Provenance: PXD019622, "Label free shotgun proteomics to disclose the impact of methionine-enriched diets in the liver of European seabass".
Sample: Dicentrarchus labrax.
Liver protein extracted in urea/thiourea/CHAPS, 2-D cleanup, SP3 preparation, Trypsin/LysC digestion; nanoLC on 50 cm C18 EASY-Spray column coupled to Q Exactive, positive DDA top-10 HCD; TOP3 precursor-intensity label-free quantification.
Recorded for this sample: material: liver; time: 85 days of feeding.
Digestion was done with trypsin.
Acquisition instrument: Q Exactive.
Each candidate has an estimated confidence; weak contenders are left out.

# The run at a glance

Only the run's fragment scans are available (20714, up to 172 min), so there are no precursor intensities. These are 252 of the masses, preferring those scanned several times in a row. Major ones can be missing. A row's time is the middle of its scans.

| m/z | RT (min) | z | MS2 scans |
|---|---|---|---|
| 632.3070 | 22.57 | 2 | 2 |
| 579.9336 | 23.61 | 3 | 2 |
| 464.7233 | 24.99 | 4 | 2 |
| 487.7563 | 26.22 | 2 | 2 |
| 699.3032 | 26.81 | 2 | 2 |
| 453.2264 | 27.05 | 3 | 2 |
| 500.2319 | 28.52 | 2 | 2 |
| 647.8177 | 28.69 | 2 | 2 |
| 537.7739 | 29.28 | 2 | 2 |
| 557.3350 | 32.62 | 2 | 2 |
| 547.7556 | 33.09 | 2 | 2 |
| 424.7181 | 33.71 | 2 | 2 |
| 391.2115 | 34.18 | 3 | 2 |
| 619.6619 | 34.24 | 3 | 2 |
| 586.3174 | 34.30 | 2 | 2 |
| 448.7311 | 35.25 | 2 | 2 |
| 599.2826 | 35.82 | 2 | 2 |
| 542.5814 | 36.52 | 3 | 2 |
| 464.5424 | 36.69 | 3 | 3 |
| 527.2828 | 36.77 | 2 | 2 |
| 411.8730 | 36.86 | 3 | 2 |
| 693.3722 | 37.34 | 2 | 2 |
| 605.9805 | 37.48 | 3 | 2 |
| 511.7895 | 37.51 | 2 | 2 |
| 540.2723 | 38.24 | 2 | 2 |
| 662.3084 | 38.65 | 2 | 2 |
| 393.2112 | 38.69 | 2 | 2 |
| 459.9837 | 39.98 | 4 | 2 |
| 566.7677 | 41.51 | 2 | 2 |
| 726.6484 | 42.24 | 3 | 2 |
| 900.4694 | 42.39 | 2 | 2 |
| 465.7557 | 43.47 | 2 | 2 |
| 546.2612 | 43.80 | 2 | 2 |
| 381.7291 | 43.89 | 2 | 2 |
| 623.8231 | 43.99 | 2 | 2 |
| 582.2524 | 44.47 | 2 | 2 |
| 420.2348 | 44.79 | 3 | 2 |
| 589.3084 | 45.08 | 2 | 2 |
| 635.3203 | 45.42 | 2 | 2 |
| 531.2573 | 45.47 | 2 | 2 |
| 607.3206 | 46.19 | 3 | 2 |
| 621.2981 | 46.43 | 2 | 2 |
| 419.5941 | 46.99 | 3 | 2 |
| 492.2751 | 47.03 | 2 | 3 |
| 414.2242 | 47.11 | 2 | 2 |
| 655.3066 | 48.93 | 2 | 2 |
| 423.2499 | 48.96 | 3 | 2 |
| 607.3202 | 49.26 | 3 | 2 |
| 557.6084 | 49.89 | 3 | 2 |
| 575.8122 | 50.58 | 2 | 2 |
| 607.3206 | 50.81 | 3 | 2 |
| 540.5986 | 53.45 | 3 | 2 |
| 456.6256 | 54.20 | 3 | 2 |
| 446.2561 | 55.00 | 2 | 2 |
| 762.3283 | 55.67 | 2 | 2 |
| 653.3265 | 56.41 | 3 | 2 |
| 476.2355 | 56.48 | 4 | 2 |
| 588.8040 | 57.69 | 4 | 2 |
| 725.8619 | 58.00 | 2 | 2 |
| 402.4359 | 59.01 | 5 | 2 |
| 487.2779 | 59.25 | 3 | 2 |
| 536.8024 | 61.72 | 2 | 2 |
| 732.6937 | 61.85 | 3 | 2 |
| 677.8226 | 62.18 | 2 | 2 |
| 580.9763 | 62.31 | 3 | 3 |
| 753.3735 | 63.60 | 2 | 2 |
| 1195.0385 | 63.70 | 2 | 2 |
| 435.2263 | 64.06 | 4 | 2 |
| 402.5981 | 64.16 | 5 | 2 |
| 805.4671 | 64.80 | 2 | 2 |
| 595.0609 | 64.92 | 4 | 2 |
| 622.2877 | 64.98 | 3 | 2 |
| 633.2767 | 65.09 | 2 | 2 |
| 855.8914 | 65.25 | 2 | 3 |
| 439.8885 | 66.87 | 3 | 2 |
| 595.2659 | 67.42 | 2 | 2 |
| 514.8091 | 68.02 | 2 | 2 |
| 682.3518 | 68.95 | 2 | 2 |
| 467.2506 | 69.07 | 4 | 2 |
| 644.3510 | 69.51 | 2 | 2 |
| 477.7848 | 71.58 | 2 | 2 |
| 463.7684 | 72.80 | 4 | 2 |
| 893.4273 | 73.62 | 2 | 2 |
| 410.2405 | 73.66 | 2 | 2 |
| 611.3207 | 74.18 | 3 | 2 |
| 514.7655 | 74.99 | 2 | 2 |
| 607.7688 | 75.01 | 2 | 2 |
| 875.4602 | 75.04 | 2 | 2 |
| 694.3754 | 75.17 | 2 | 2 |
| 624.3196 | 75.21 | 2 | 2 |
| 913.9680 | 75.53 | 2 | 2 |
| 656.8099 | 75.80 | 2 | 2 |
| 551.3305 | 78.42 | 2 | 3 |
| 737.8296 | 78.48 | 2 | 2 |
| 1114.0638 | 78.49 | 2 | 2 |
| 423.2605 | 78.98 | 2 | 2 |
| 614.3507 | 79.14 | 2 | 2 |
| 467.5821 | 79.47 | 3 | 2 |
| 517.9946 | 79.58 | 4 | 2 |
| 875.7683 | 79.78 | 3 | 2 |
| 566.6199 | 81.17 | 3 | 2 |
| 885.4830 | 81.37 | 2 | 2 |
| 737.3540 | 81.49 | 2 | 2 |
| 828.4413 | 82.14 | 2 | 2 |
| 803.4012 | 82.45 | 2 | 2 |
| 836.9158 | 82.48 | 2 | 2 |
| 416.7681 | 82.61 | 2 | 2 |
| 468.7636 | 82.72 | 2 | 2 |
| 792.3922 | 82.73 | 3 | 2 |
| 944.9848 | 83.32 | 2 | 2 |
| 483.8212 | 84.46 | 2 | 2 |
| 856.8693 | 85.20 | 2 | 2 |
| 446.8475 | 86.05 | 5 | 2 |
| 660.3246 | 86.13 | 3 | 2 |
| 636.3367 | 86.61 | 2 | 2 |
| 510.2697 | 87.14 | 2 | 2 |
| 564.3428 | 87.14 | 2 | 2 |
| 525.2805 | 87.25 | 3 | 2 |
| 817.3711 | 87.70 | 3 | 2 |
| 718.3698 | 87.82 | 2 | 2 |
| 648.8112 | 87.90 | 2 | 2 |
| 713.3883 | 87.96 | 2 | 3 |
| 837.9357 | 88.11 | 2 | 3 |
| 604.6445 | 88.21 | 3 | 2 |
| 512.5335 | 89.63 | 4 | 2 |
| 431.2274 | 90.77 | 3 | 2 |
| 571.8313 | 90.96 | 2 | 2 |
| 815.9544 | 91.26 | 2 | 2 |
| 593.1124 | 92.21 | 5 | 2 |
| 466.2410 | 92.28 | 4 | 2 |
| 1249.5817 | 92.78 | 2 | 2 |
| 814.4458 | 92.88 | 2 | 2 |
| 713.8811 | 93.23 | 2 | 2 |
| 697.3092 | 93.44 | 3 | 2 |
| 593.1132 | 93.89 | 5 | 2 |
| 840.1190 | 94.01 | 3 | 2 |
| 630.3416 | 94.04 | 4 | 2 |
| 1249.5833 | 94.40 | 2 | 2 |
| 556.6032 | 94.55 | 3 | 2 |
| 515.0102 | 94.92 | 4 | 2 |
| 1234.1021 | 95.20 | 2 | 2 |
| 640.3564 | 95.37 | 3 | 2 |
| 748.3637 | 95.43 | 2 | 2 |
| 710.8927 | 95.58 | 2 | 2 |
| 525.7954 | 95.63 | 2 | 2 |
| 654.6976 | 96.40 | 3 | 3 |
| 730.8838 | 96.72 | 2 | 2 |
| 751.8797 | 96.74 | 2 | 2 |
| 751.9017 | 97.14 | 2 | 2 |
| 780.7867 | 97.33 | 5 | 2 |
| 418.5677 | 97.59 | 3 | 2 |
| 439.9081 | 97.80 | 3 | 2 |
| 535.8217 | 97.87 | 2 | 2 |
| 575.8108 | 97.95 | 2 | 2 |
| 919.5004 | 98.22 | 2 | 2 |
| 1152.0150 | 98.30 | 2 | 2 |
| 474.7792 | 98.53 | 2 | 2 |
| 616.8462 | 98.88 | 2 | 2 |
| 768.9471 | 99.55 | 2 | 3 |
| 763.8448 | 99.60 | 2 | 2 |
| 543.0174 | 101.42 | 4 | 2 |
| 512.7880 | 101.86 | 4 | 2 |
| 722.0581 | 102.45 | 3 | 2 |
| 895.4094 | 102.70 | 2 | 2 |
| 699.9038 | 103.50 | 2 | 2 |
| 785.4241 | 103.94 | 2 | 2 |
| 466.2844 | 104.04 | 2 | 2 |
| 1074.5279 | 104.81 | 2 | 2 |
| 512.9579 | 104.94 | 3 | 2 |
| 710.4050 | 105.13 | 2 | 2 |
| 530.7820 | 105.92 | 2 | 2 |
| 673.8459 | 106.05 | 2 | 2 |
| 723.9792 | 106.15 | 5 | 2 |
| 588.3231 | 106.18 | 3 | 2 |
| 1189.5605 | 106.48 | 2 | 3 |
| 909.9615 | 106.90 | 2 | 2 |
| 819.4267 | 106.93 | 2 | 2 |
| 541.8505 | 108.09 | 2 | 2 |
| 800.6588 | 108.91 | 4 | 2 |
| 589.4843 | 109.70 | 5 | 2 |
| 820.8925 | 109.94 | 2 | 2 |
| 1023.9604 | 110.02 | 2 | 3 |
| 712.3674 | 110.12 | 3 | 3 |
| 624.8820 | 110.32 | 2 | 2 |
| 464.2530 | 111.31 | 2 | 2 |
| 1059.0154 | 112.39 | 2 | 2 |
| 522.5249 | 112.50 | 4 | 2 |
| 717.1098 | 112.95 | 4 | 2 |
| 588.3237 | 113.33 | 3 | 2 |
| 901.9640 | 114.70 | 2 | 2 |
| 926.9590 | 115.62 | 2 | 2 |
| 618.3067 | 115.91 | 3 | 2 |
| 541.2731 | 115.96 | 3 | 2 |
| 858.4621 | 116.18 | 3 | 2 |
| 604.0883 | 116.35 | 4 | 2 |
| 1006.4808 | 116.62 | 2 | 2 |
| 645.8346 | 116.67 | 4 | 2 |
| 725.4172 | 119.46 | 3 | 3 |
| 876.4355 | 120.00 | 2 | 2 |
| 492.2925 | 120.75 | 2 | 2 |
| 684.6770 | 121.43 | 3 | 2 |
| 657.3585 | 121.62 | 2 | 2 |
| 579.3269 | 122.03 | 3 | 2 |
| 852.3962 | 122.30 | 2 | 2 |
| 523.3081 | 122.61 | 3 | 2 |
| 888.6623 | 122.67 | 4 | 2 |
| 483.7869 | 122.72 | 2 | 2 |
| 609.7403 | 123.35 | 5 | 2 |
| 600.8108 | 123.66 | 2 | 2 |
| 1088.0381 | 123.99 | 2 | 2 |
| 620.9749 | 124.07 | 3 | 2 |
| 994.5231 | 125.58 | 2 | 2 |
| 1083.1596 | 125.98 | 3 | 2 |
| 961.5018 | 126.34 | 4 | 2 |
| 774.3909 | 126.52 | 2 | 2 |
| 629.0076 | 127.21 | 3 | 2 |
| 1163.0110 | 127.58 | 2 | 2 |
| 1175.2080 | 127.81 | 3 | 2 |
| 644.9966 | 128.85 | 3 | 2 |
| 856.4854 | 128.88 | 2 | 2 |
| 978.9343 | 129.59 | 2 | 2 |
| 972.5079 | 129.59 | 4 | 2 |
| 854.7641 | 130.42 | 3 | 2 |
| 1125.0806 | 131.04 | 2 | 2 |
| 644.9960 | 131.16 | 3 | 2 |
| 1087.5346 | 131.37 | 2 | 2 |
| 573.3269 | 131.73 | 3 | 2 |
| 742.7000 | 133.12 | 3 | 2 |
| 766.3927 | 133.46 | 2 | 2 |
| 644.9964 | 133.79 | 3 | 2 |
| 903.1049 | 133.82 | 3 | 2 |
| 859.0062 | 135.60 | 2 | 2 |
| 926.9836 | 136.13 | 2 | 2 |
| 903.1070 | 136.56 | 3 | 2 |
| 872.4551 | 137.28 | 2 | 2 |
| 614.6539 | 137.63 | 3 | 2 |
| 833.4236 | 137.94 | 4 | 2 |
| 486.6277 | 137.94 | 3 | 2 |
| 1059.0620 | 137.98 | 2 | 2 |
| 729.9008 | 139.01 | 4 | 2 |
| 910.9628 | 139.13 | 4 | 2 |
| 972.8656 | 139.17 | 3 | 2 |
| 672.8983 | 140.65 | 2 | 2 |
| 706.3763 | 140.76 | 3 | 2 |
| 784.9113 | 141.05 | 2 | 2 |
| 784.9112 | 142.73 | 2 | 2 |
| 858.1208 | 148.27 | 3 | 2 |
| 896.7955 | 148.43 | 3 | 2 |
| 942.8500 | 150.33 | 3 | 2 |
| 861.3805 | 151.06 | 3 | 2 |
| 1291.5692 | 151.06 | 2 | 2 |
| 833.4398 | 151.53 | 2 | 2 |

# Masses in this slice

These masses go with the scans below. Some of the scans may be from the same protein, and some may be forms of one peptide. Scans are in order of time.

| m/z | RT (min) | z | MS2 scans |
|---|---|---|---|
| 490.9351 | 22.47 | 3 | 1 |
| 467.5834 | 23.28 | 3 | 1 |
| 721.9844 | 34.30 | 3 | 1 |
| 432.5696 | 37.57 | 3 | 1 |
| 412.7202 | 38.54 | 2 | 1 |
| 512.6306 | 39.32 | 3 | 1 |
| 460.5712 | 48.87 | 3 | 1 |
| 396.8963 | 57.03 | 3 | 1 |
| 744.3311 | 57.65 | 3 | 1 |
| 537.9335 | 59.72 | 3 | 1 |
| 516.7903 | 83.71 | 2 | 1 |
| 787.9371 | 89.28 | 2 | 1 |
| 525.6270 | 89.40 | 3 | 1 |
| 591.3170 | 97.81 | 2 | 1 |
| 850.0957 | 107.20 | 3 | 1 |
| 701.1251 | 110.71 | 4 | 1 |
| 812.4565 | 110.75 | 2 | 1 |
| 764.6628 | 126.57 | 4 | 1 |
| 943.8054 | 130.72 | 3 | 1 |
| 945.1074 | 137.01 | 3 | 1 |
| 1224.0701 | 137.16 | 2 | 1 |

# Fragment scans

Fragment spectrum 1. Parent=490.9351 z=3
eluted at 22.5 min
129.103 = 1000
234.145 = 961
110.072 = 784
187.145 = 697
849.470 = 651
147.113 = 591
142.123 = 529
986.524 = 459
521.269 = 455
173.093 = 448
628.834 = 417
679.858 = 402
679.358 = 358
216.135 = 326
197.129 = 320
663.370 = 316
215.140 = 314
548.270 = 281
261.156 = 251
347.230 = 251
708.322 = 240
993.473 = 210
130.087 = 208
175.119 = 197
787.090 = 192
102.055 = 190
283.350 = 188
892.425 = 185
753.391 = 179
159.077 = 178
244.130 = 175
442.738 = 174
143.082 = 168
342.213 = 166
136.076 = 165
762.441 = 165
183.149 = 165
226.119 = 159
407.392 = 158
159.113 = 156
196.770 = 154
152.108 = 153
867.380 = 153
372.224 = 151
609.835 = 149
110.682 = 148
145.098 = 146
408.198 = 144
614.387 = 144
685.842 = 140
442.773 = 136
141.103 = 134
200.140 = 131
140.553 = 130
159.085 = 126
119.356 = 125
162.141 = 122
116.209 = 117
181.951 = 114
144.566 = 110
Fragment assignments: 129.103 -> y1-H2O, 234.145 -> y2, 110.072 -> immonium H, 187.145 -> a2, 849.470 -> y9, 147.113 -> y1, 986.524 -> y10, 173.093 -> internal-TA, 628.834 -> y13 2+, 679.858 -> y14 2+ isotope, 679.358 -> y14 2+, 216.135 -> y2-H2O, 197.129 -> b2-H2O, 663.370 -> y7, 215.140 -> b2, 347.230 -> y3, 130.087 -> y1-NH3, 159.077 -> internal-TG, 244.130 -> internal-TAA, 143.082 -> internal-AA, 762.441 -> y8, 226.119 -> internal-TAA-H2O, 145.098 -> internal-TA-CO, 408.198 -> internal-AAQH
Candidate peptides:
  ITAAQHSVTGSAISK - confident, 99%

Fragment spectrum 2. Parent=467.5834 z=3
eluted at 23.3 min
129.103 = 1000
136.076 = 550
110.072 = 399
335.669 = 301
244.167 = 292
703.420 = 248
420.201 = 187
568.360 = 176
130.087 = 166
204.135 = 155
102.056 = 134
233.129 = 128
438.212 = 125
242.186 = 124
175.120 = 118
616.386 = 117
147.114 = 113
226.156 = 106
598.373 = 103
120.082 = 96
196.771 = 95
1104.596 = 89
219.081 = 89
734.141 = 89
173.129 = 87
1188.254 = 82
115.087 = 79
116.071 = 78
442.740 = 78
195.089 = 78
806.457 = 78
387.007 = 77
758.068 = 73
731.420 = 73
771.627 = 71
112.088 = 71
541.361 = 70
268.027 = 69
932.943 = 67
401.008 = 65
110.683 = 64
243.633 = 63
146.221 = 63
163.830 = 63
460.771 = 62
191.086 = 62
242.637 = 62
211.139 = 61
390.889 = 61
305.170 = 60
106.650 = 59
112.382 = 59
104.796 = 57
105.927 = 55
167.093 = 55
Fragment assignments: 129.103 -> y1-H2O, 136.076 -> immonium Y, 110.072 -> immonium H, 244.167 -> y2, 703.420 -> y6, 420.201 -> b4-H2O, 130.087 -> y1-NH3, 438.212 -> b4, 616.386 -> y5, 147.114 -> y1, 226.156 -> y2-H2O, 195.089 -> b2, 305.170 -> b3-H2O, 167.093 -> a2
Candidate peptides:
  HGKDPYSMLKPK - confident, 99%

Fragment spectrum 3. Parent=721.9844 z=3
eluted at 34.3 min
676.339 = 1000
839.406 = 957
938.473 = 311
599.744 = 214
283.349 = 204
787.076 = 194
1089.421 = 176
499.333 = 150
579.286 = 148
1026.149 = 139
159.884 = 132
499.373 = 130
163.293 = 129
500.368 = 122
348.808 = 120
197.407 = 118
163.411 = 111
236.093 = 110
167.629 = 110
Fragment assignments: 676.339 -> y6, 839.406 -> y7, 938.473 -> y8, 1089.421 -> b10, 579.286 -> y5
Candidate peptides:
  NSQC[+57.0215]HNYAGGHVYPGEAFR - fairly confident, 90%

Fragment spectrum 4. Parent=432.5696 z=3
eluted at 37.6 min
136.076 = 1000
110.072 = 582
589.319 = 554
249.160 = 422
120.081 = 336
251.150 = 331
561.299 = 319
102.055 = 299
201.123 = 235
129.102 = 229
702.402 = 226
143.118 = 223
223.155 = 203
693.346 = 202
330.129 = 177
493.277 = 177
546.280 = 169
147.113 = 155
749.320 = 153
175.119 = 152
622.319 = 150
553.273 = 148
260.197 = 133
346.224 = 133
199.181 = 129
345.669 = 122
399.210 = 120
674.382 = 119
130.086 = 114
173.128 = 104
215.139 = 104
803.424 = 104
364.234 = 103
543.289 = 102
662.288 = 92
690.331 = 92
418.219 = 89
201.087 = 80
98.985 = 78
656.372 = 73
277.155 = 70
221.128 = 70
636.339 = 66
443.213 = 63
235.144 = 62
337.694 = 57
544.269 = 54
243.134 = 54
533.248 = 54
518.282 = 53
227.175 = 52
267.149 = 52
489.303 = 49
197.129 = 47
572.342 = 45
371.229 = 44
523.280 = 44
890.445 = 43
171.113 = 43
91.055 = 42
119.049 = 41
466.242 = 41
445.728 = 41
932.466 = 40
Fragment assignments: 110.072 -> immonium H, 251.150 -> b2, 561.299 -> y4, 102.055 -> immonium E, 129.102 -> y1-H2O, 223.155 -> a2, 493.277 -> b4, 147.113 -> y1, 622.319 -> b5, 346.224 -> b3-H2O, 674.382 -> y5, 130.086 -> y1-NH3, 803.424 -> y6, 364.234 -> b3, 543.289 -> y4-H2O, 656.372 -> y5-H2O, 337.694 -> y5 2+, 544.269 -> y4-NH3, 523.280 -> y8 2+, 932.466 -> y7
Candidate peptides:
  HLLEEIEREK - confident, 99%
Probably mixed in: GSYVSIHSSGFR (3+), giving 175.119 -> y1, 466.242 -> y4, 553.273 -> y5, 690.331 -> y6, 890.445 -> y8

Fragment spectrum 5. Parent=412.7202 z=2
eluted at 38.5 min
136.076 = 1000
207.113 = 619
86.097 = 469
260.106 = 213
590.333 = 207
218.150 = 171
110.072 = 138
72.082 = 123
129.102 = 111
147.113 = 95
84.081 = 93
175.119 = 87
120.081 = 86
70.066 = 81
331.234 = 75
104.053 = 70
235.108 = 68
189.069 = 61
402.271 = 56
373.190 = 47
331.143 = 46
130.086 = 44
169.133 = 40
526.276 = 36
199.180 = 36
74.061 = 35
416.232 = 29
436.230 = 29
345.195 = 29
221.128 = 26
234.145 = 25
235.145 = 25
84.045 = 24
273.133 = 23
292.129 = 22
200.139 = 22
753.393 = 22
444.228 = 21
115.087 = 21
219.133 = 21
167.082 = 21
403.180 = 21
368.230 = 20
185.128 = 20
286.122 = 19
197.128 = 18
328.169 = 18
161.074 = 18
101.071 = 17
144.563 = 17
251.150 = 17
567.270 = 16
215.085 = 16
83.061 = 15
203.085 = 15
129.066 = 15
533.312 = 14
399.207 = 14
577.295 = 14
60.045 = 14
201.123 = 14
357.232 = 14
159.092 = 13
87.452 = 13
Fragment assignments: 136.076 -> immonium Y, 207.113 -> a2, 86.097 -> immonium L/I, 260.106 -> internal-GMA, 590.333 -> y6, 218.150 -> y2, 129.102 -> y1-H2O, 147.113 -> y1, 84.081 -> immonium K-NH3, 331.234 -> y3, 104.053 -> immonium M, 235.108 -> b2, 189.069 -> internal-GM, 402.271 -> y4, 373.190 -> internal-GMAL, 130.086 -> y1-NH3, 292.129 -> b3, 200.139 -> y2-H2O, 753.393 -> y7, 185.128 -> internal-AL, 161.074 -> internal-GM-CO, 203.085 -> internal-MA, 533.312 -> y5, 201.123 -> y2-NH3
Candidate peptides:
  AYGMALAK - confident, 99%

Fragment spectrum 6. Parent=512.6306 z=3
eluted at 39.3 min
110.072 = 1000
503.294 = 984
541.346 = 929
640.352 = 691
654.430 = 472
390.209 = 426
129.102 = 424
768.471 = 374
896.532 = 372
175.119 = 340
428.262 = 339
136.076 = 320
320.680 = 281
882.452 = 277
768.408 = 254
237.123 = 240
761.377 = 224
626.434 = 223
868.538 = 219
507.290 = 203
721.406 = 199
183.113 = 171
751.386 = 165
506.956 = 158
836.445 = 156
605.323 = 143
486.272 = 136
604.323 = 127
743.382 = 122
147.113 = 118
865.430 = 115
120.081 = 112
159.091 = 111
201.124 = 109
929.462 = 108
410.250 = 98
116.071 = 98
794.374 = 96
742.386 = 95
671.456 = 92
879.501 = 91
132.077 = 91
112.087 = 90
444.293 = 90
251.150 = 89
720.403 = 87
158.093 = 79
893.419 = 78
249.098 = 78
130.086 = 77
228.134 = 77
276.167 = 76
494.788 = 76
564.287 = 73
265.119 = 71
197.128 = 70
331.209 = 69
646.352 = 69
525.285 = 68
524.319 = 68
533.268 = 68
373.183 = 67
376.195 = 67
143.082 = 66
Fragment assignments: 110.072 -> immonium H, 503.294 -> y4, 541.346 -> b5, 640.352 -> y5, 654.430 -> b6, 390.209 -> y3, 768.471 -> b7, 896.532 -> b8, 175.119 -> y1, 428.262 -> b4, 320.680 -> y5 2+, 882.452 -> y7, 768.408 -> y6, 626.434 -> a6, 868.538 -> a8, 507.290 -> parent-NH3 3+ isotope, 183.113 -> internal-LS-H2O, 751.386 -> y6-NH3, 506.956 -> parent-NH3 3+, 486.272 -> y4-NH3, 865.430 -> y7-NH3, 201.124 -> internal-LS, 410.250 -> b4-H2O, 879.501 -> b8-NH3, 112.087 -> immonium R-NH3, 251.150 -> internal-HL, 158.093 -> y1-NH3, 228.134 -> internal-LN, 276.167 -> y2, 524.319 -> b5-NH3, 373.183 -> y3-NH3, 376.195 -> y6-NH3 2+
Candidate peptides:
  RALSLLNQHLNTR - confident, 99%

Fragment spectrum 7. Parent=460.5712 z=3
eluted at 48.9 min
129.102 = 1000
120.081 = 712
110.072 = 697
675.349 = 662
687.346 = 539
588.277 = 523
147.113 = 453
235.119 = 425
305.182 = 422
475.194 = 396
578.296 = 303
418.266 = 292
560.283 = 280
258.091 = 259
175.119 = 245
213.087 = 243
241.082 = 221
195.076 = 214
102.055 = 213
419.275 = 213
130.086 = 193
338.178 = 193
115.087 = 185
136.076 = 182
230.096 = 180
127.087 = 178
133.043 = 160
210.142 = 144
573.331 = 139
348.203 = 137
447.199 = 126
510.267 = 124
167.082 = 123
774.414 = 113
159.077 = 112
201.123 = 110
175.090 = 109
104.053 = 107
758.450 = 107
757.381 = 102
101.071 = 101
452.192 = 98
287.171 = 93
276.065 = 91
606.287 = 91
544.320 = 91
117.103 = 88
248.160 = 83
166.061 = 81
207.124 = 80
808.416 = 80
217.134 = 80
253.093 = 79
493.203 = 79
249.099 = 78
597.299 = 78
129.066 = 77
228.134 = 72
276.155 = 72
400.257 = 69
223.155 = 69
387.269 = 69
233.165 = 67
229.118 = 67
Fragment assignments: 129.102 -> y1-H2O, 110.072 -> immonium H, 675.349 -> y6, 687.346 -> b6-H2O, 588.277 -> b5-H2O, 147.113 -> y1, 235.119 -> internal-PH, 305.182 -> y3, 475.194 -> b4-H2O, 578.296 -> y5, 418.266 -> y4, 560.283 -> y5-H2O, 258.091 -> internal-PC[+57.0215], 241.082 -> b2-H2O, 102.055 -> a1, 130.086 -> y1-NH3, 338.178 -> y6 2+, 230.096 -> internal-PC[+57.0215]-CO, 133.043 -> immonium C(cam), 348.203 -> internal-PHI, 774.414 -> y7, 159.077 -> internal-GT, 201.123 -> y4-NH3 2+, 287.171 -> y3-H2O, 606.287 -> b5, 544.320 -> internal-PHIVP, 248.160 -> y2, 207.124 -> internal-PH-CO, 493.203 -> b4, 400.257 -> y4-H2O
Candidate peptides:
  EEPHIVPC[+57.0215]IGTK - confident, 99%

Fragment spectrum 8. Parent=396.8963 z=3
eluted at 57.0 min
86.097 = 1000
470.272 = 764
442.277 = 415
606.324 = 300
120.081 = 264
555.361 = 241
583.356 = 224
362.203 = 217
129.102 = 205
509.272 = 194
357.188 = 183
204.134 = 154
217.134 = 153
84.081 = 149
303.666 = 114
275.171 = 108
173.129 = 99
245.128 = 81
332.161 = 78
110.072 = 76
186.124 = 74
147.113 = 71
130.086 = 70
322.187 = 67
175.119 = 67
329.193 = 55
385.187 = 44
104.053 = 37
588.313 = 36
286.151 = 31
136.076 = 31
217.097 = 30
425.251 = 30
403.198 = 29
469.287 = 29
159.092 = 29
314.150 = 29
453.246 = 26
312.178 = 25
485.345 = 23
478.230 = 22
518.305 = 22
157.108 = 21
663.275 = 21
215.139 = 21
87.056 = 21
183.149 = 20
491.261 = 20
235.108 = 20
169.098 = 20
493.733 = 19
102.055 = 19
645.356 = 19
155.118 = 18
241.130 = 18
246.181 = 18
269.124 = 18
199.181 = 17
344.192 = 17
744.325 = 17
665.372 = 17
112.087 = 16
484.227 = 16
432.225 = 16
Fragment assignments: 86.097 -> immonium L/I, 470.272 -> b4, 442.277 -> a4, 606.324 -> y6, 120.081 -> immonium F, 555.361 -> a5, 583.356 -> b5, 362.203 -> y4, 129.102 -> y1-H2O, 509.272 -> y5, 357.188 -> b3, 204.134 -> y2, 217.134 -> internal-PF-CO, 84.081 -> immonium K-NH3, 303.666 -> y6 2+, 275.171 -> y3, 245.128 -> internal-PF, 332.161 -> internal-PFS, 186.124 -> y2-H2O, 147.113 -> y1, 130.086 -> y1-NH3, 329.193 -> a3, 588.313 -> y6-H2O, 286.151 -> b2, 217.097 -> internal-FS-H2O, 403.198 -> internal-PFSA, 314.150 -> internal-PFS-H2O, 453.246 -> b4-NH3, 491.261 -> y5-H2O, 235.108 -> internal-FS, 102.055 -> immonium E, 269.124 -> b2-NH3, 344.192 -> y4-H2O, 112.087 -> immonium R-NH3
Candidate peptides:
  REALLPFSAGK - confident, 99%

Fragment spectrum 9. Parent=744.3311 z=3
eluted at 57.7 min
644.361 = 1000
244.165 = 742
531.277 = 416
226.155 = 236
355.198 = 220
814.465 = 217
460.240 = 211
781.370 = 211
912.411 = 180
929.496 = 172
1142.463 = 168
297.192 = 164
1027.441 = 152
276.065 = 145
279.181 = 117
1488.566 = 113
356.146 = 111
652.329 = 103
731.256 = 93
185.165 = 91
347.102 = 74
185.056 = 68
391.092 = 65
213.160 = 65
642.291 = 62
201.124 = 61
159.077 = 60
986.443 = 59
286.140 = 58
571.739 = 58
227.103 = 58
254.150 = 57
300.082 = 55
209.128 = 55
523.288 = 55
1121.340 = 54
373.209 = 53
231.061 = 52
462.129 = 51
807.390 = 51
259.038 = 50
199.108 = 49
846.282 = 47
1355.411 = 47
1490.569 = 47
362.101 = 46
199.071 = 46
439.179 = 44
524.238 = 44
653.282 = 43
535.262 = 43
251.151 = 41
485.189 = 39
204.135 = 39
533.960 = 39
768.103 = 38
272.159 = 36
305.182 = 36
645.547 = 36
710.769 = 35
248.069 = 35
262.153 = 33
Fragment assignments: 644.361 -> y6, 244.165 -> y2, 531.277 -> y5, 226.155 -> b2, 355.198 -> y3-H2O, 814.465 -> y8, 460.240 -> y4, 781.370 -> b7, 912.411 -> b8, 929.496 -> y9, 1142.463 -> b10, 297.192 -> b3, 1027.441 -> b9, 276.065 -> internal-DC[+57.0215], 279.181 -> b3-H2O, 1488.566 -> b13, 356.146 -> internal-PEE, 652.329 -> b6, 731.256 -> internal-PEEEMD, 185.165 -> internal-VL-CO, 347.102 -> internal-C[+57.0215]DA, 391.092 -> internal-DDC[+57.0215], 213.160 -> internal-VL, 159.077 -> internal-AS, 286.140 -> internal-DAV, 571.739 -> b10 2+, 227.103 -> internal-PE, 254.150 -> internal-LAS-H2O, 209.128 -> b2-NH3, 523.288 -> b5, 373.209 -> y3, 231.061 -> internal-DD, 462.129 -> internal-DC[+57.0215]DA, 199.108 -> internal-PE-CO, 362.101 -> internal-MDD, 524.238 -> internal-PAPEE, 653.282 -> internal-PAPEEE, 485.189 -> internal-PEEE, 272.159 -> internal-LAS, 248.069 -> internal-DC[+57.0215]-CO
Candidate peptides:
  KPAPEEEMDDC[+57.0215]DAVLASEPK - confident, 99%

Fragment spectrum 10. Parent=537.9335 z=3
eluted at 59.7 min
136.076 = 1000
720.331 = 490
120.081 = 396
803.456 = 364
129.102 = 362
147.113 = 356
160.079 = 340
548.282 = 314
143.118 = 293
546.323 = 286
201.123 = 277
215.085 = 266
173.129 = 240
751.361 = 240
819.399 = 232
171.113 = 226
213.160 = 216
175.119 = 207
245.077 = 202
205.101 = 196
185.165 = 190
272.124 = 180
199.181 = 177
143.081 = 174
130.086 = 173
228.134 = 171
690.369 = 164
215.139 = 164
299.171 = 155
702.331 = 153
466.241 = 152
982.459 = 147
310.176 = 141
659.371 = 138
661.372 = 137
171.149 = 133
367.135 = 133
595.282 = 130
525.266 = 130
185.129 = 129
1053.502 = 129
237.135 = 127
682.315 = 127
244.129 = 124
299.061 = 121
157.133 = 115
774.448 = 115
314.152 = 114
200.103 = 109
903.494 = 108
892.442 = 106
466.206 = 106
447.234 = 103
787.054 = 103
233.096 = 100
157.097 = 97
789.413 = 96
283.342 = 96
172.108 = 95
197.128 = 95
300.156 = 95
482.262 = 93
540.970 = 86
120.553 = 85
Fragment assignments: 136.076 -> immonium Y, 720.331 -> y6, 129.102 -> y1-H2O, 147.113 -> y1, 548.282 -> y4, 215.085 -> b2-H2O, 819.399 -> y7, 205.101 -> a2, 272.124 -> internal-VGD, 130.086 -> y1-NH3, 299.171 -> internal-VQA, 982.459 -> y8, 310.176 -> y2, 1053.502 -> y9, 314.152 -> b3-H2O, 447.234 -> y3, 233.096 -> b2
Candidate peptides:
  MTVVQAYVGDTHYK - confident, 99%

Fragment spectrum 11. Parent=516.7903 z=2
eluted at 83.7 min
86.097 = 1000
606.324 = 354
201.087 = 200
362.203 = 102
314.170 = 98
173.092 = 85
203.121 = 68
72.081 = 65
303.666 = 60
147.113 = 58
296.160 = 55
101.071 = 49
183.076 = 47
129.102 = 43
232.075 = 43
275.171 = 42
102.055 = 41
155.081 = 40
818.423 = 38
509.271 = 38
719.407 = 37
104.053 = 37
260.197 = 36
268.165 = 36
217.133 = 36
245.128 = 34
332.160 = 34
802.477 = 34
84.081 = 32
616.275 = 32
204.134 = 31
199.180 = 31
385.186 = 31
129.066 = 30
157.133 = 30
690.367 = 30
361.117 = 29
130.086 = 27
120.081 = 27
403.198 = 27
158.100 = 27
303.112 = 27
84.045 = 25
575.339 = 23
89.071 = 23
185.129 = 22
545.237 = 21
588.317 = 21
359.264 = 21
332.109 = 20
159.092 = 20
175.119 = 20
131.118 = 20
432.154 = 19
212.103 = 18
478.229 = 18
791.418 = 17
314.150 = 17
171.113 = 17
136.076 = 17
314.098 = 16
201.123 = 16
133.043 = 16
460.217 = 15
Compared with scan 8, the neutral mass is about 156.10 Da lighter. Shared peaks include that scan's y1, y2, y3, y4, y5, y6 and y6 2+. Shifted by that mass: that scan's b3 to 201.087 (b2 here), b4 to 314.170 (b3 here).
Fragment assignments: 86.097 -> immonium L/I, 606.324 -> y6, 201.087 -> b2, 362.203 -> y4, 314.170 -> b3, 173.092 -> a2, 303.666 -> y6 2+, 147.113 -> y1, 296.160 -> b3-H2O, 101.071 -> internal-AG-CO, 183.076 -> b2-H2O, 129.102 -> y1-H2O, 275.171 -> y3, 102.055 -> a1, 509.271 -> y5, 719.407 -> y7, 217.133 -> internal-PF-CO, 245.128 -> internal-PF, 332.160 -> internal-PFS, 84.081 -> immonium K-NH3, 204.134 -> y2, 129.066 -> internal-AG, 157.133 -> internal-AL-CO, 130.086 -> y1-NH3, 120.081 -> immonium F, 403.198 -> internal-PFSA, 84.045 -> immonium E-H2O, 185.129 -> internal-AL, 588.317 -> y6-H2O, 314.150 -> internal-PFS-H2O, 460.217 -> internal-PFSAG
Candidate peptides:
  EALLPFSAGK - confident, 99%

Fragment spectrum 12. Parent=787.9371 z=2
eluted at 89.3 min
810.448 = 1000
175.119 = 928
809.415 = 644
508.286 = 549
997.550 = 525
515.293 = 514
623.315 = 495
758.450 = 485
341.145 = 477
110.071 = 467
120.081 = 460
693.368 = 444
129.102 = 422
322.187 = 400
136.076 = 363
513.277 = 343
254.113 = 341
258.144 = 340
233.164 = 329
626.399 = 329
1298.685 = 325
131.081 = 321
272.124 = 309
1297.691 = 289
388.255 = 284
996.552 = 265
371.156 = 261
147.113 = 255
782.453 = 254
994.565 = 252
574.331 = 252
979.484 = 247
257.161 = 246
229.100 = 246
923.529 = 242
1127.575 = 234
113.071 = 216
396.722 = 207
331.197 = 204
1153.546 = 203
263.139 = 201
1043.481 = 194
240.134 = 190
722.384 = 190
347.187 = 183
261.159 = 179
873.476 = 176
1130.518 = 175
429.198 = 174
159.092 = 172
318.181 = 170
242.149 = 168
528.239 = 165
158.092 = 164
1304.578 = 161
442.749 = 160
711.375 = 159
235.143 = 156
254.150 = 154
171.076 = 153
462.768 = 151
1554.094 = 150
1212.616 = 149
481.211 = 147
Fragment assignments: 175.119 -> y1, 515.293 -> y9 2+, 758.450 -> y7, 120.081 -> immonium F, 233.164 -> a2, 1298.685 -> y12-NH3 isotope, 1297.691 -> y12-NH3, 574.331 -> y5, 257.161 -> y2-NH3, 1127.575 -> y10-NH3, 722.384 -> y13-H2O 2+, 261.159 -> b2, 873.476 -> y8, 318.181 -> b3, 158.092 -> y1-NH3
Candidate peptides:
  IFGIDRDAITQAVR - confident, 99%

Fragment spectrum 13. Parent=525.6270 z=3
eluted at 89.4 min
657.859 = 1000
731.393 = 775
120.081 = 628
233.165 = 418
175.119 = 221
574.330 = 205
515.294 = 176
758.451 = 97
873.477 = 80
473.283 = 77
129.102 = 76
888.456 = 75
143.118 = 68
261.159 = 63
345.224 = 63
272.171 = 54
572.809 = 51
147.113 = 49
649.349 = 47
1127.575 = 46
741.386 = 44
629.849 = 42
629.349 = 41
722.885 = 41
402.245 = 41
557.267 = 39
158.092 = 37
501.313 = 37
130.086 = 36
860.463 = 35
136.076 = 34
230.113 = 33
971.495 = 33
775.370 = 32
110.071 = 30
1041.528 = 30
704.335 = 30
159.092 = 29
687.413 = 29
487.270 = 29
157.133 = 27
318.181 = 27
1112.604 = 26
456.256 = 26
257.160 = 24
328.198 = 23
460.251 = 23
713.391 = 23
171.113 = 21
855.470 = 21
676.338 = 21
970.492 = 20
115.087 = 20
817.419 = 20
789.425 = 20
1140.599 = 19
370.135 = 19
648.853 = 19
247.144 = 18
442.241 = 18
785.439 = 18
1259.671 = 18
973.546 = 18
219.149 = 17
Same neutral mass as scan 12, at another charge and at about the same time. Shared peaks include scan 12's b2, b3, y1, y5, y7, y8 and y9 2+.
Fragment assignments: 657.859 -> y12 2+, 731.393 -> y13 2+, 120.081 -> immonium F, 233.165 -> a2, 175.119 -> y1, 574.330 -> y5, 515.294 -> y9 2+, 758.451 -> y7, 873.477 -> y8, 473.283 -> y4, 888.456 -> b8, 143.118 -> internal-GI-CO, 261.159 -> b2, 345.224 -> y3, 572.809 -> y10 2+, 649.349 -> y12-NH3 2+, 1127.575 -> y10-NH3, 629.849 -> y11 2+ isotope, 629.349 -> y11 2+, 722.885 -> y13-NH3 2+, 158.092 -> y1-NH3, 860.463 -> a8, 230.113 -> internal-TQ, 687.413 -> y6, 318.181 -> b3, 456.256 -> y4-NH3, 257.160 -> y2-NH3, 328.198 -> y3-NH3, 171.113 -> internal-GI, 855.470 -> y8-H2O, 817.419 -> b7, 789.425 -> a7, 648.853 -> y12-H2O 2+, 442.241 -> internal-GIDR
Candidate peptides:
  IFGIDRDAITQAVR - confident, 99%

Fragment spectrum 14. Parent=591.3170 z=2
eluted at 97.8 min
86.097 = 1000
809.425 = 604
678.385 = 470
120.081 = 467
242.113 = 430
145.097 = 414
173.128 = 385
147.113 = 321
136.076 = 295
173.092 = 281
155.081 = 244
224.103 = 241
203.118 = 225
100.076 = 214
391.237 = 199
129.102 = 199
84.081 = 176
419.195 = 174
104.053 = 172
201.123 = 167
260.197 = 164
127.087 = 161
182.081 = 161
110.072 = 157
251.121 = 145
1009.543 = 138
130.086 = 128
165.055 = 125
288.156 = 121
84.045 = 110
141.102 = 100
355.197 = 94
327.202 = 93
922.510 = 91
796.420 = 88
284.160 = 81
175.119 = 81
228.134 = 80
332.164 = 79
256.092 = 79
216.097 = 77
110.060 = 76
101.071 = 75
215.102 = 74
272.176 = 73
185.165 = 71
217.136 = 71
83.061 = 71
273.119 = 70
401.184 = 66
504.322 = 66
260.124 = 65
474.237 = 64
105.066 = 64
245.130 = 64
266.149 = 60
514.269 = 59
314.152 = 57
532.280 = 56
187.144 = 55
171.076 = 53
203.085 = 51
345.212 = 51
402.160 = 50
Fragment assignments: 86.097 -> immonium L/I, 809.425 -> y7, 678.385 -> y6, 242.113 -> b3-H2O, 145.097 -> a2, 173.128 -> internal-SL-CO, 147.113 -> y1, 173.092 -> b2, 155.081 -> b2-H2O, 391.237 -> y3, 129.102 -> y1-H2O, 84.081 -> immonium K-NH3, 419.195 -> internal-SLMS, 104.053 -> immonium M, 201.123 -> internal-SL, 260.197 -> y2, 1009.543 -> y9, 130.086 -> y1-NH3, 288.156 -> internal-SSL, 355.197 -> b4-H2O, 922.510 -> y8, 332.164 -> internal-SLM, 217.136 -> internal-LM-CO, 504.322 -> y4, 260.124 -> b3, 245.130 -> internal-LM, 314.152 -> internal-SLM-H2O
Candidate peptides:
  ATSLMSSLMIK - confident, 99%

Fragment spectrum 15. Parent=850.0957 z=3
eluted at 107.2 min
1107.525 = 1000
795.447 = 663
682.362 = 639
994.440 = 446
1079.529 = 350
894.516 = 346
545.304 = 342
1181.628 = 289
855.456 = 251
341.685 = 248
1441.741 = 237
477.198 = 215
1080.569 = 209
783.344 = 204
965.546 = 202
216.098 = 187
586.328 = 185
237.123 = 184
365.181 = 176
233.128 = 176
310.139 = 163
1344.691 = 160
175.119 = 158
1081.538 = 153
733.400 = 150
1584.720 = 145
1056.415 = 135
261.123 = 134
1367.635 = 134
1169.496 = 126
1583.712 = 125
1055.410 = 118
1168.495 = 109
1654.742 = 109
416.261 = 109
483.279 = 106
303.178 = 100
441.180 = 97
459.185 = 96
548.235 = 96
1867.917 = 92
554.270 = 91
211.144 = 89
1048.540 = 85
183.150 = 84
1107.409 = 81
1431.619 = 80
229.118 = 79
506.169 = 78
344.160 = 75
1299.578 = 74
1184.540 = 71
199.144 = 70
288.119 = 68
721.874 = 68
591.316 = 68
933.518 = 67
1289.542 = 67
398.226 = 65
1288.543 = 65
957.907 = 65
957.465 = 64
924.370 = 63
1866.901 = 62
Fragment assignments: 1107.525 -> b10, 795.447 -> y6, 682.362 -> y5, 994.440 -> b9, 1079.529 -> a10, 894.516 -> y7, 545.304 -> y4, 1181.628 -> y10, 341.685 -> y5 2+, 1441.741 -> y12, 477.198 -> internal-PYTD, 1080.569 -> y9, 783.344 -> b7, 965.546 -> y8, 233.128 -> internal-PY-CO, 310.139 -> b3, 1344.691 -> y11, 175.119 -> y1, 1584.720 -> b14 isotope, 261.123 -> internal-PY, 1367.635 -> b12, 1583.712 -> b14, 1654.742 -> b15, 416.261 -> y3, 483.279 -> y8 2+, 303.178 -> y2, 441.180 -> b4, 548.235 -> internal-PYTDA, 1867.917 -> b17 isotope, 554.270 -> b10 2+, 211.144 -> internal-LP, 183.150 -> internal-LP-CO, 288.119 -> internal-TDA, 591.316 -> y10 2+, 398.226 -> y6 2+, 1866.901 -> b17
Candidate peptides:
  [-17.0265]-QPTMADRPNLPYTDAVIHEIQR - confident, 99%

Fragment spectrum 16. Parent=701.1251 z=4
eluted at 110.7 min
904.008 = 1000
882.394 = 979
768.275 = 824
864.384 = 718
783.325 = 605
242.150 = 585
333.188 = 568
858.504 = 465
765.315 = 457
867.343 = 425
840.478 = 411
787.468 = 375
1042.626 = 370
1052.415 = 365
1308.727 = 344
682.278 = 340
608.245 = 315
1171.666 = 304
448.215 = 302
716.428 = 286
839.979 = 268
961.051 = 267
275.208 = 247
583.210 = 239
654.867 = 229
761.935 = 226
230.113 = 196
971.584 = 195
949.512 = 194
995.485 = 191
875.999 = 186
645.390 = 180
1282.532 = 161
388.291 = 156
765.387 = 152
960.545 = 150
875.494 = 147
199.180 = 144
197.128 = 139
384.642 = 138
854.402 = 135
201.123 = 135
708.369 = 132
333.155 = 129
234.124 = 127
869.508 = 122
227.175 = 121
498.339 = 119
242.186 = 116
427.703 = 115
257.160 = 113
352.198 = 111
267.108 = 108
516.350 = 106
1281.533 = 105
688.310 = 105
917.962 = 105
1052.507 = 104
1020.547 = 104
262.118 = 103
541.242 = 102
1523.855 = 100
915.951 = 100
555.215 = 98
Fragment assignments: 904.008 -> y18 2+, 882.394 -> b8, 864.384 -> b8-H2O, 783.325 -> b7, 242.150 -> internal-QL, 858.504 -> y8, 765.315 -> b7-H2O, 840.478 -> y16 2+ isotope, 787.468 -> y7, 1042.626 -> y10, 1308.727 -> y12, 682.278 -> b6, 1171.666 -> y11, 716.428 -> y6, 839.979 -> y16 2+, 961.051 -> y19 2+ isotope, 275.208 -> y2, 583.210 -> b5, 654.867 -> y12 2+, 761.935 -> y14 2+, 971.584 -> y9, 995.485 -> b9, 875.999 -> y17 2+ isotope, 645.390 -> y5, 388.291 -> y3, 960.545 -> y19 2+, 875.494 -> y17 2+, 854.402 -> a8, 201.123 -> internal-VT, 498.339 -> y4-H2O, 242.186 -> internal-LK, 352.198 -> internal-TLH, 267.108 -> internal-HE, 516.350 -> y4, 1052.507 -> b10, 915.951 -> b18 2+, 555.215 -> a5
Candidate peptides:
  TNDDHVTVIGAGVTLHEALAAAEQLKK - confident, 99%

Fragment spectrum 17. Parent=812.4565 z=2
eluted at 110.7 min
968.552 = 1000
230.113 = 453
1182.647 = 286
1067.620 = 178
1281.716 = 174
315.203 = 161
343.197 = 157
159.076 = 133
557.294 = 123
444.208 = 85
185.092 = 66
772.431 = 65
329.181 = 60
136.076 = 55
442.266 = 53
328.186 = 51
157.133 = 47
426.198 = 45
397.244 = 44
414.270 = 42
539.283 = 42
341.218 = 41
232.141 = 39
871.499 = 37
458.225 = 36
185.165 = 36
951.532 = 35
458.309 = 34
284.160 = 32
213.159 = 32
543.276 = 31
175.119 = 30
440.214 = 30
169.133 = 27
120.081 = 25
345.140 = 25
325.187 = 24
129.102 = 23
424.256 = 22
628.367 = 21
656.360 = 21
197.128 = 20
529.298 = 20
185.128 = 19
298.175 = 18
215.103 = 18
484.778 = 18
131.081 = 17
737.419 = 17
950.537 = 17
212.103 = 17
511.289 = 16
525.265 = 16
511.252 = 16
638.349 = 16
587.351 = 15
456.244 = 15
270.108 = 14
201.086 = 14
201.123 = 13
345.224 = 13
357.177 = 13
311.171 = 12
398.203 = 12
Fragment assignments: 968.552 -> y9, 230.113 -> b3, 1182.647 -> y11, 1067.620 -> y10, 1281.716 -> y12, 315.203 -> a4, 343.197 -> b4, 159.076 -> b2, 557.294 -> b6, 772.431 -> y7, 442.266 -> b5, 328.186 -> internal-IVD, 157.133 -> internal-AI-CO, 414.270 -> a5, 539.283 -> b6-H2O, 341.218 -> internal-GAIV, 232.141 -> y2, 871.499 -> y8, 185.165 -> internal-IV-CO, 951.532 -> y9-NH3, 458.309 -> y4, 213.159 -> internal-IV, 175.119 -> y1, 169.133 -> internal-VP-CO, 325.187 -> b4-H2O, 424.256 -> b5-H2O, 628.367 -> a7, 656.360 -> b7, 197.128 -> internal-VP, 529.298 -> a6, 185.128 -> internal-AI, 215.103 -> internal-VD, 484.778 -> y9 2+, 131.081 -> a2, 950.537 -> y9-H2O, 212.103 -> b3-H2O, 511.252 -> internal-PVGQE, 638.349 -> b7-H2O, 587.351 -> y5, 345.224 -> y3
Candidate peptides:
  TGAIVDVPVGQELLGR - confident, 99%

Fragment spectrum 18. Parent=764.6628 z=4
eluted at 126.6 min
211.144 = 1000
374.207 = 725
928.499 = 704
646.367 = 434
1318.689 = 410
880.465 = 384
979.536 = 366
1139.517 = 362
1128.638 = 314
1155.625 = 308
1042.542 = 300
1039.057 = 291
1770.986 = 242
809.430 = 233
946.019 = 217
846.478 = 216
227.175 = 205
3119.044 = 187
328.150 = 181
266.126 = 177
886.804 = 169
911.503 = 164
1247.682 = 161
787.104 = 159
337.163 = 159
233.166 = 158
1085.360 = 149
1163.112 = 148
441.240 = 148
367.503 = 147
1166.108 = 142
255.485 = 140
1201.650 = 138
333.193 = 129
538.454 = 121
Fragment assignments: 646.367 -> b7, 880.465 -> b9, 979.536 -> b10, 1128.638 -> y9, 1039.057 -> y17 2+, 809.430 -> b8, 946.019 -> y16 2+, 266.126 -> b3, 337.163 -> b4
Candidate peptides:
  GHAAPVLYAVWAETGYLKENELLNLRK - fairly confident, 90%

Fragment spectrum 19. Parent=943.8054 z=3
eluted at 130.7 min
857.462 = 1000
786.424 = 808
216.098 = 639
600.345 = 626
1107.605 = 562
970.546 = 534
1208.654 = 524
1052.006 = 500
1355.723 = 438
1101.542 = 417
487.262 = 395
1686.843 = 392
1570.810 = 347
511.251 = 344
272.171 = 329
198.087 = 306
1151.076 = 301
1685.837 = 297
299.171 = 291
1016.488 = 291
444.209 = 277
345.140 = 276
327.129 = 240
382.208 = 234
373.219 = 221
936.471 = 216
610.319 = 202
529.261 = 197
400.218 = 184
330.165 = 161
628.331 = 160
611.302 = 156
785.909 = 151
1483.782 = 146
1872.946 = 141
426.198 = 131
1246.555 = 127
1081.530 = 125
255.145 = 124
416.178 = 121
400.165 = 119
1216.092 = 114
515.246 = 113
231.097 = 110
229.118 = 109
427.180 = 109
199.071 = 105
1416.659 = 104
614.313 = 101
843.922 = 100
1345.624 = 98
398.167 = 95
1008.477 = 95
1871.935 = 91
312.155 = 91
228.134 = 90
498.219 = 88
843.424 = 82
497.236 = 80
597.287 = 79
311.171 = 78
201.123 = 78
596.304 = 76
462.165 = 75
Fragment assignments: 857.462 -> y7, 786.424 -> y6, 216.098 -> internal-NT, 600.345 -> y5, 1107.605 -> y9, 970.546 -> y8, 1208.654 -> y10, 1052.006 -> y18 2+, 1355.723 -> y11, 1101.542 -> y19 2+, 487.262 -> y4, 1686.843 -> y14 isotope, 1570.810 -> y13, 511.251 -> b5-H2O, 272.171 -> y2, 198.087 -> internal-NT-H2O, 1151.076 -> y20 2+, 1685.837 -> y14, 299.171 -> b3, 1016.488 -> y17 2+, 444.209 -> internal-NTEV, 345.140 -> internal-NTE, 327.129 -> internal-NTE-H2O, 382.208 -> b4-H2O, 373.219 -> y3, 936.471 -> y16 2+, 610.319 -> b6-H2O, 529.261 -> b5, 400.218 -> b4, 330.165 -> internal-TEV, 628.331 -> b6, 611.302 -> b6-NH3, 785.909 -> y13 2+, 1483.782 -> y12, 1872.946 -> y16 isotope, 255.145 -> y2-NH3, 231.097 -> internal-TE, 229.118 -> internal-EV, 843.922 -> y14 2+ isotope, 1871.935 -> y16, 312.155 -> internal-TEV-H2O, 228.134 -> internal-IN, 843.424 -> y14 2+, 201.123 -> internal-EV-CO, 462.165 -> internal-C[+57.0215]SVD
Candidate peptides:
  AINTEVVAC[+57.0215]SVDSQFTHLAWINTPR - confident, 99%

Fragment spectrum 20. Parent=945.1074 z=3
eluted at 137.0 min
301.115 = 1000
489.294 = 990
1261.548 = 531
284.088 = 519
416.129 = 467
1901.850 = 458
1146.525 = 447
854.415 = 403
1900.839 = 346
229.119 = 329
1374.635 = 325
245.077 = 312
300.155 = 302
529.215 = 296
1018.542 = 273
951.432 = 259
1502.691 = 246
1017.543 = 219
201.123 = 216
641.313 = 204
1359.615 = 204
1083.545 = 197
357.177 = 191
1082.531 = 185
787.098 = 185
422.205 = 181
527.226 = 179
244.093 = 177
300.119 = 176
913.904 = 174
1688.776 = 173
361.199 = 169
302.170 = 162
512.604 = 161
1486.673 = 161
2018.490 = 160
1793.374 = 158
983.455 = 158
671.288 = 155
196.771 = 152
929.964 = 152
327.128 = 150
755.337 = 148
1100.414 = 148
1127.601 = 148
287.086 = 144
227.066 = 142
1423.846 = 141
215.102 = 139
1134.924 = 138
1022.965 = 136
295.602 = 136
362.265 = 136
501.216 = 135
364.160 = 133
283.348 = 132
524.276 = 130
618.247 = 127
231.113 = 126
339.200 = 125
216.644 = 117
Fragment assignments: 301.115 -> b3, 489.294 -> y3, 1261.548 -> y9, 284.088 -> b3-NH3, 1901.850 -> y14 isotope, 1146.525 -> y8, 854.415 -> y6, 1900.839 -> y14, 1374.635 -> y10, 300.155 -> internal-DLA, 1502.691 -> y11, 357.177 -> internal-QDL, 527.226 -> internal-PDWQ, 300.119 -> internal-SPD, 1688.776 -> y12, 302.170 -> internal-TLS, 983.455 -> y7, 755.337 -> internal-PDWQID
Candidate peptides:
  GQDLAFTLSPDWQIDYESYDWRK - fairly confident, 90%

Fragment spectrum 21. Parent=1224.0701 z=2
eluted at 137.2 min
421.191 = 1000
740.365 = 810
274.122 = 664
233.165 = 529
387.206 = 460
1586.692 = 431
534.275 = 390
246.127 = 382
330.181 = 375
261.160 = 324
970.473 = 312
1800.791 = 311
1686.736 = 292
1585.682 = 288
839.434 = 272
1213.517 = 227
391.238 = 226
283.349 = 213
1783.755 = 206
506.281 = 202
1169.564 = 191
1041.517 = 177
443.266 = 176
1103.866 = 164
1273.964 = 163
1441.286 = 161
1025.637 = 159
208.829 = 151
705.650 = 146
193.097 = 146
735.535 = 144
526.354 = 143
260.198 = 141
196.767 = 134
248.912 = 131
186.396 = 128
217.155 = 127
Fragment assignments: 421.191 -> b3, 740.365 -> y6, 274.122 -> internal-IC[+57.0215], 233.165 -> a2, 387.206 -> internal-IC[+57.0215]L, 1586.692 -> y14 isotope, 534.275 -> b4, 246.127 -> internal-IC[+57.0215]-CO, 261.160 -> b2, 970.473 -> y8, 1800.791 -> y16, 1686.736 -> y15, 1585.682 -> y14, 839.434 -> y7, 391.238 -> y3, 1783.755 -> y16-NH3, 506.281 -> a4, 1169.564 -> y10, 1041.517 -> y9, 260.198 -> y2
Candidate peptides:
  FIC[+57.0215]LLNTGDEDQAMVGYEMIK - confident, 99%

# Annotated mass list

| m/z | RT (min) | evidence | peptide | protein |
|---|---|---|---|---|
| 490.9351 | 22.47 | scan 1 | ITAAQHSVTGSAISK | picalma |
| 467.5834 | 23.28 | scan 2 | HGKDPYSMLKPK | Cytochrome c oxidase subunit 5B, mitochondrial (A0A8P4GI33) |
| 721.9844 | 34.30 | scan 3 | NSQC[+57.0215]HNYAGGHVYPGEAFR | prdx4 |
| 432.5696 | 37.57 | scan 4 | HLLEEIEREK | Cytochrome P450, family 2, subfamily N, polypeptide 13 (A0A8C4EUE6) |
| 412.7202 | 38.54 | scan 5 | AYGMALAK | Transketolase (A0A8C4HAT5) |
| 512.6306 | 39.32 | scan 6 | RALSLLNQHLNTR | eef1g |
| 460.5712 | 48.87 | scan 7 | EEPHIVPC[+57.0215]IGTK | Cytochrome c oxidase subunit 5B, mitochondrial (A0A8P4GI33) |
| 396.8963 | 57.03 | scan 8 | REALLPFSAGK | Cytochrome P450, family 2, subfamily N, polypeptide 13 (A0A8C4EUE6) |
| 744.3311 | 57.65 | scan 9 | KPAPEEEMDDC[+57.0215]DAVLASEPK | eef1g |
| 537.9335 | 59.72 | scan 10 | MTVVQAYVGDTHYK | Calcium-transporting ATPase (A0A8C4IHK8) |
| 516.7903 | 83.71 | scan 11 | EALLPFSAGK | Cytochrome P450, family 2, subfamily N, polypeptide 13 (A0A8C4EUE6) |
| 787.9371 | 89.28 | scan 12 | IFGIDRDAITQAVR | Transketolase (A0A8C4HAT5) |
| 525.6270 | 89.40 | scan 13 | IFGIDRDAITQAVR | Transketolase (A0A8C4HAT5) |
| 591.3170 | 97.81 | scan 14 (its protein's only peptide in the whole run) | ATSLMSSLMIK | Putative monooxygenase p33MONOX (A0A8C4F1X6) (rests on one peptide) |
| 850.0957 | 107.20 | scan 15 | [-17.0265]-QPTMADRPNLPYTDAVIHEIQR | Cytochrome P450, family 2, subfamily N, polypeptide 13 (A0A8C4EUE6) |
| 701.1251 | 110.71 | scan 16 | TNDDHVTVIGAGVTLHEALAAAEQLKK | Transketolase (A0A8C4HAT5) |
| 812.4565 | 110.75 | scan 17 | TGAIVDVPVGQELLGR | a variant or close relative of ATP synthase subunit alpha (A0A8C4HGE2) |
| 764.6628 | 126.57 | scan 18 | GHAAPVLYAVWAETGYLKENELLNLRK | Transketolase (A0A8C4HAT5) |
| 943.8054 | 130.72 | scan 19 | AINTEVVAC[+57.0215]SVDSQFTHLAWINTPR | prdx4 |
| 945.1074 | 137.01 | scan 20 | GQDLAFTLSPDWQIDYESYDWRK | eef1g |
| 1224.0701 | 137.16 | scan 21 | FIC[+57.0215]LLNTGDEDQAMVGYEMIK | lmnb1 |

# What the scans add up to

- Scans 2 and 7: 2 peptides of Cytochrome c oxidase subunit 5B, mitochondrial (LOC127376010, A0A8P4GI33). These scans cover residues 63-74 and 81-92 of its 135 residues.
- Scans 3 and 19: 2 peptides of thioredoxin-dependent peroxiredoxin (prdx4, A0A8J9RLU6). These scans cover residues 40-58 and 132-156 of its 263 residues.
- Scans 4, 8, 11 and 15: 4 peptides of Cytochrome P450, family 2, subfamily N, polypeptide 13 (A0A8C4EUE6). These scans cover residues 161-170, 346-367 and 432-442 of its 498 residues.
- Scans 5, 12, 13, 16 and 18: 4 peptides of Transketolase (A0A8C4HAT5). These scans cover residues 89-115, 334-341, 512-538 and 618-631 of its 639 residues.
- Scans 6, 9 and 20: 3 peptides of Eukaryotic translation elongation factor 1 gamma (eef1g, A0A8C4F435). These scans cover residues 137-149, 259-278 and 382-404 of its 440 residues.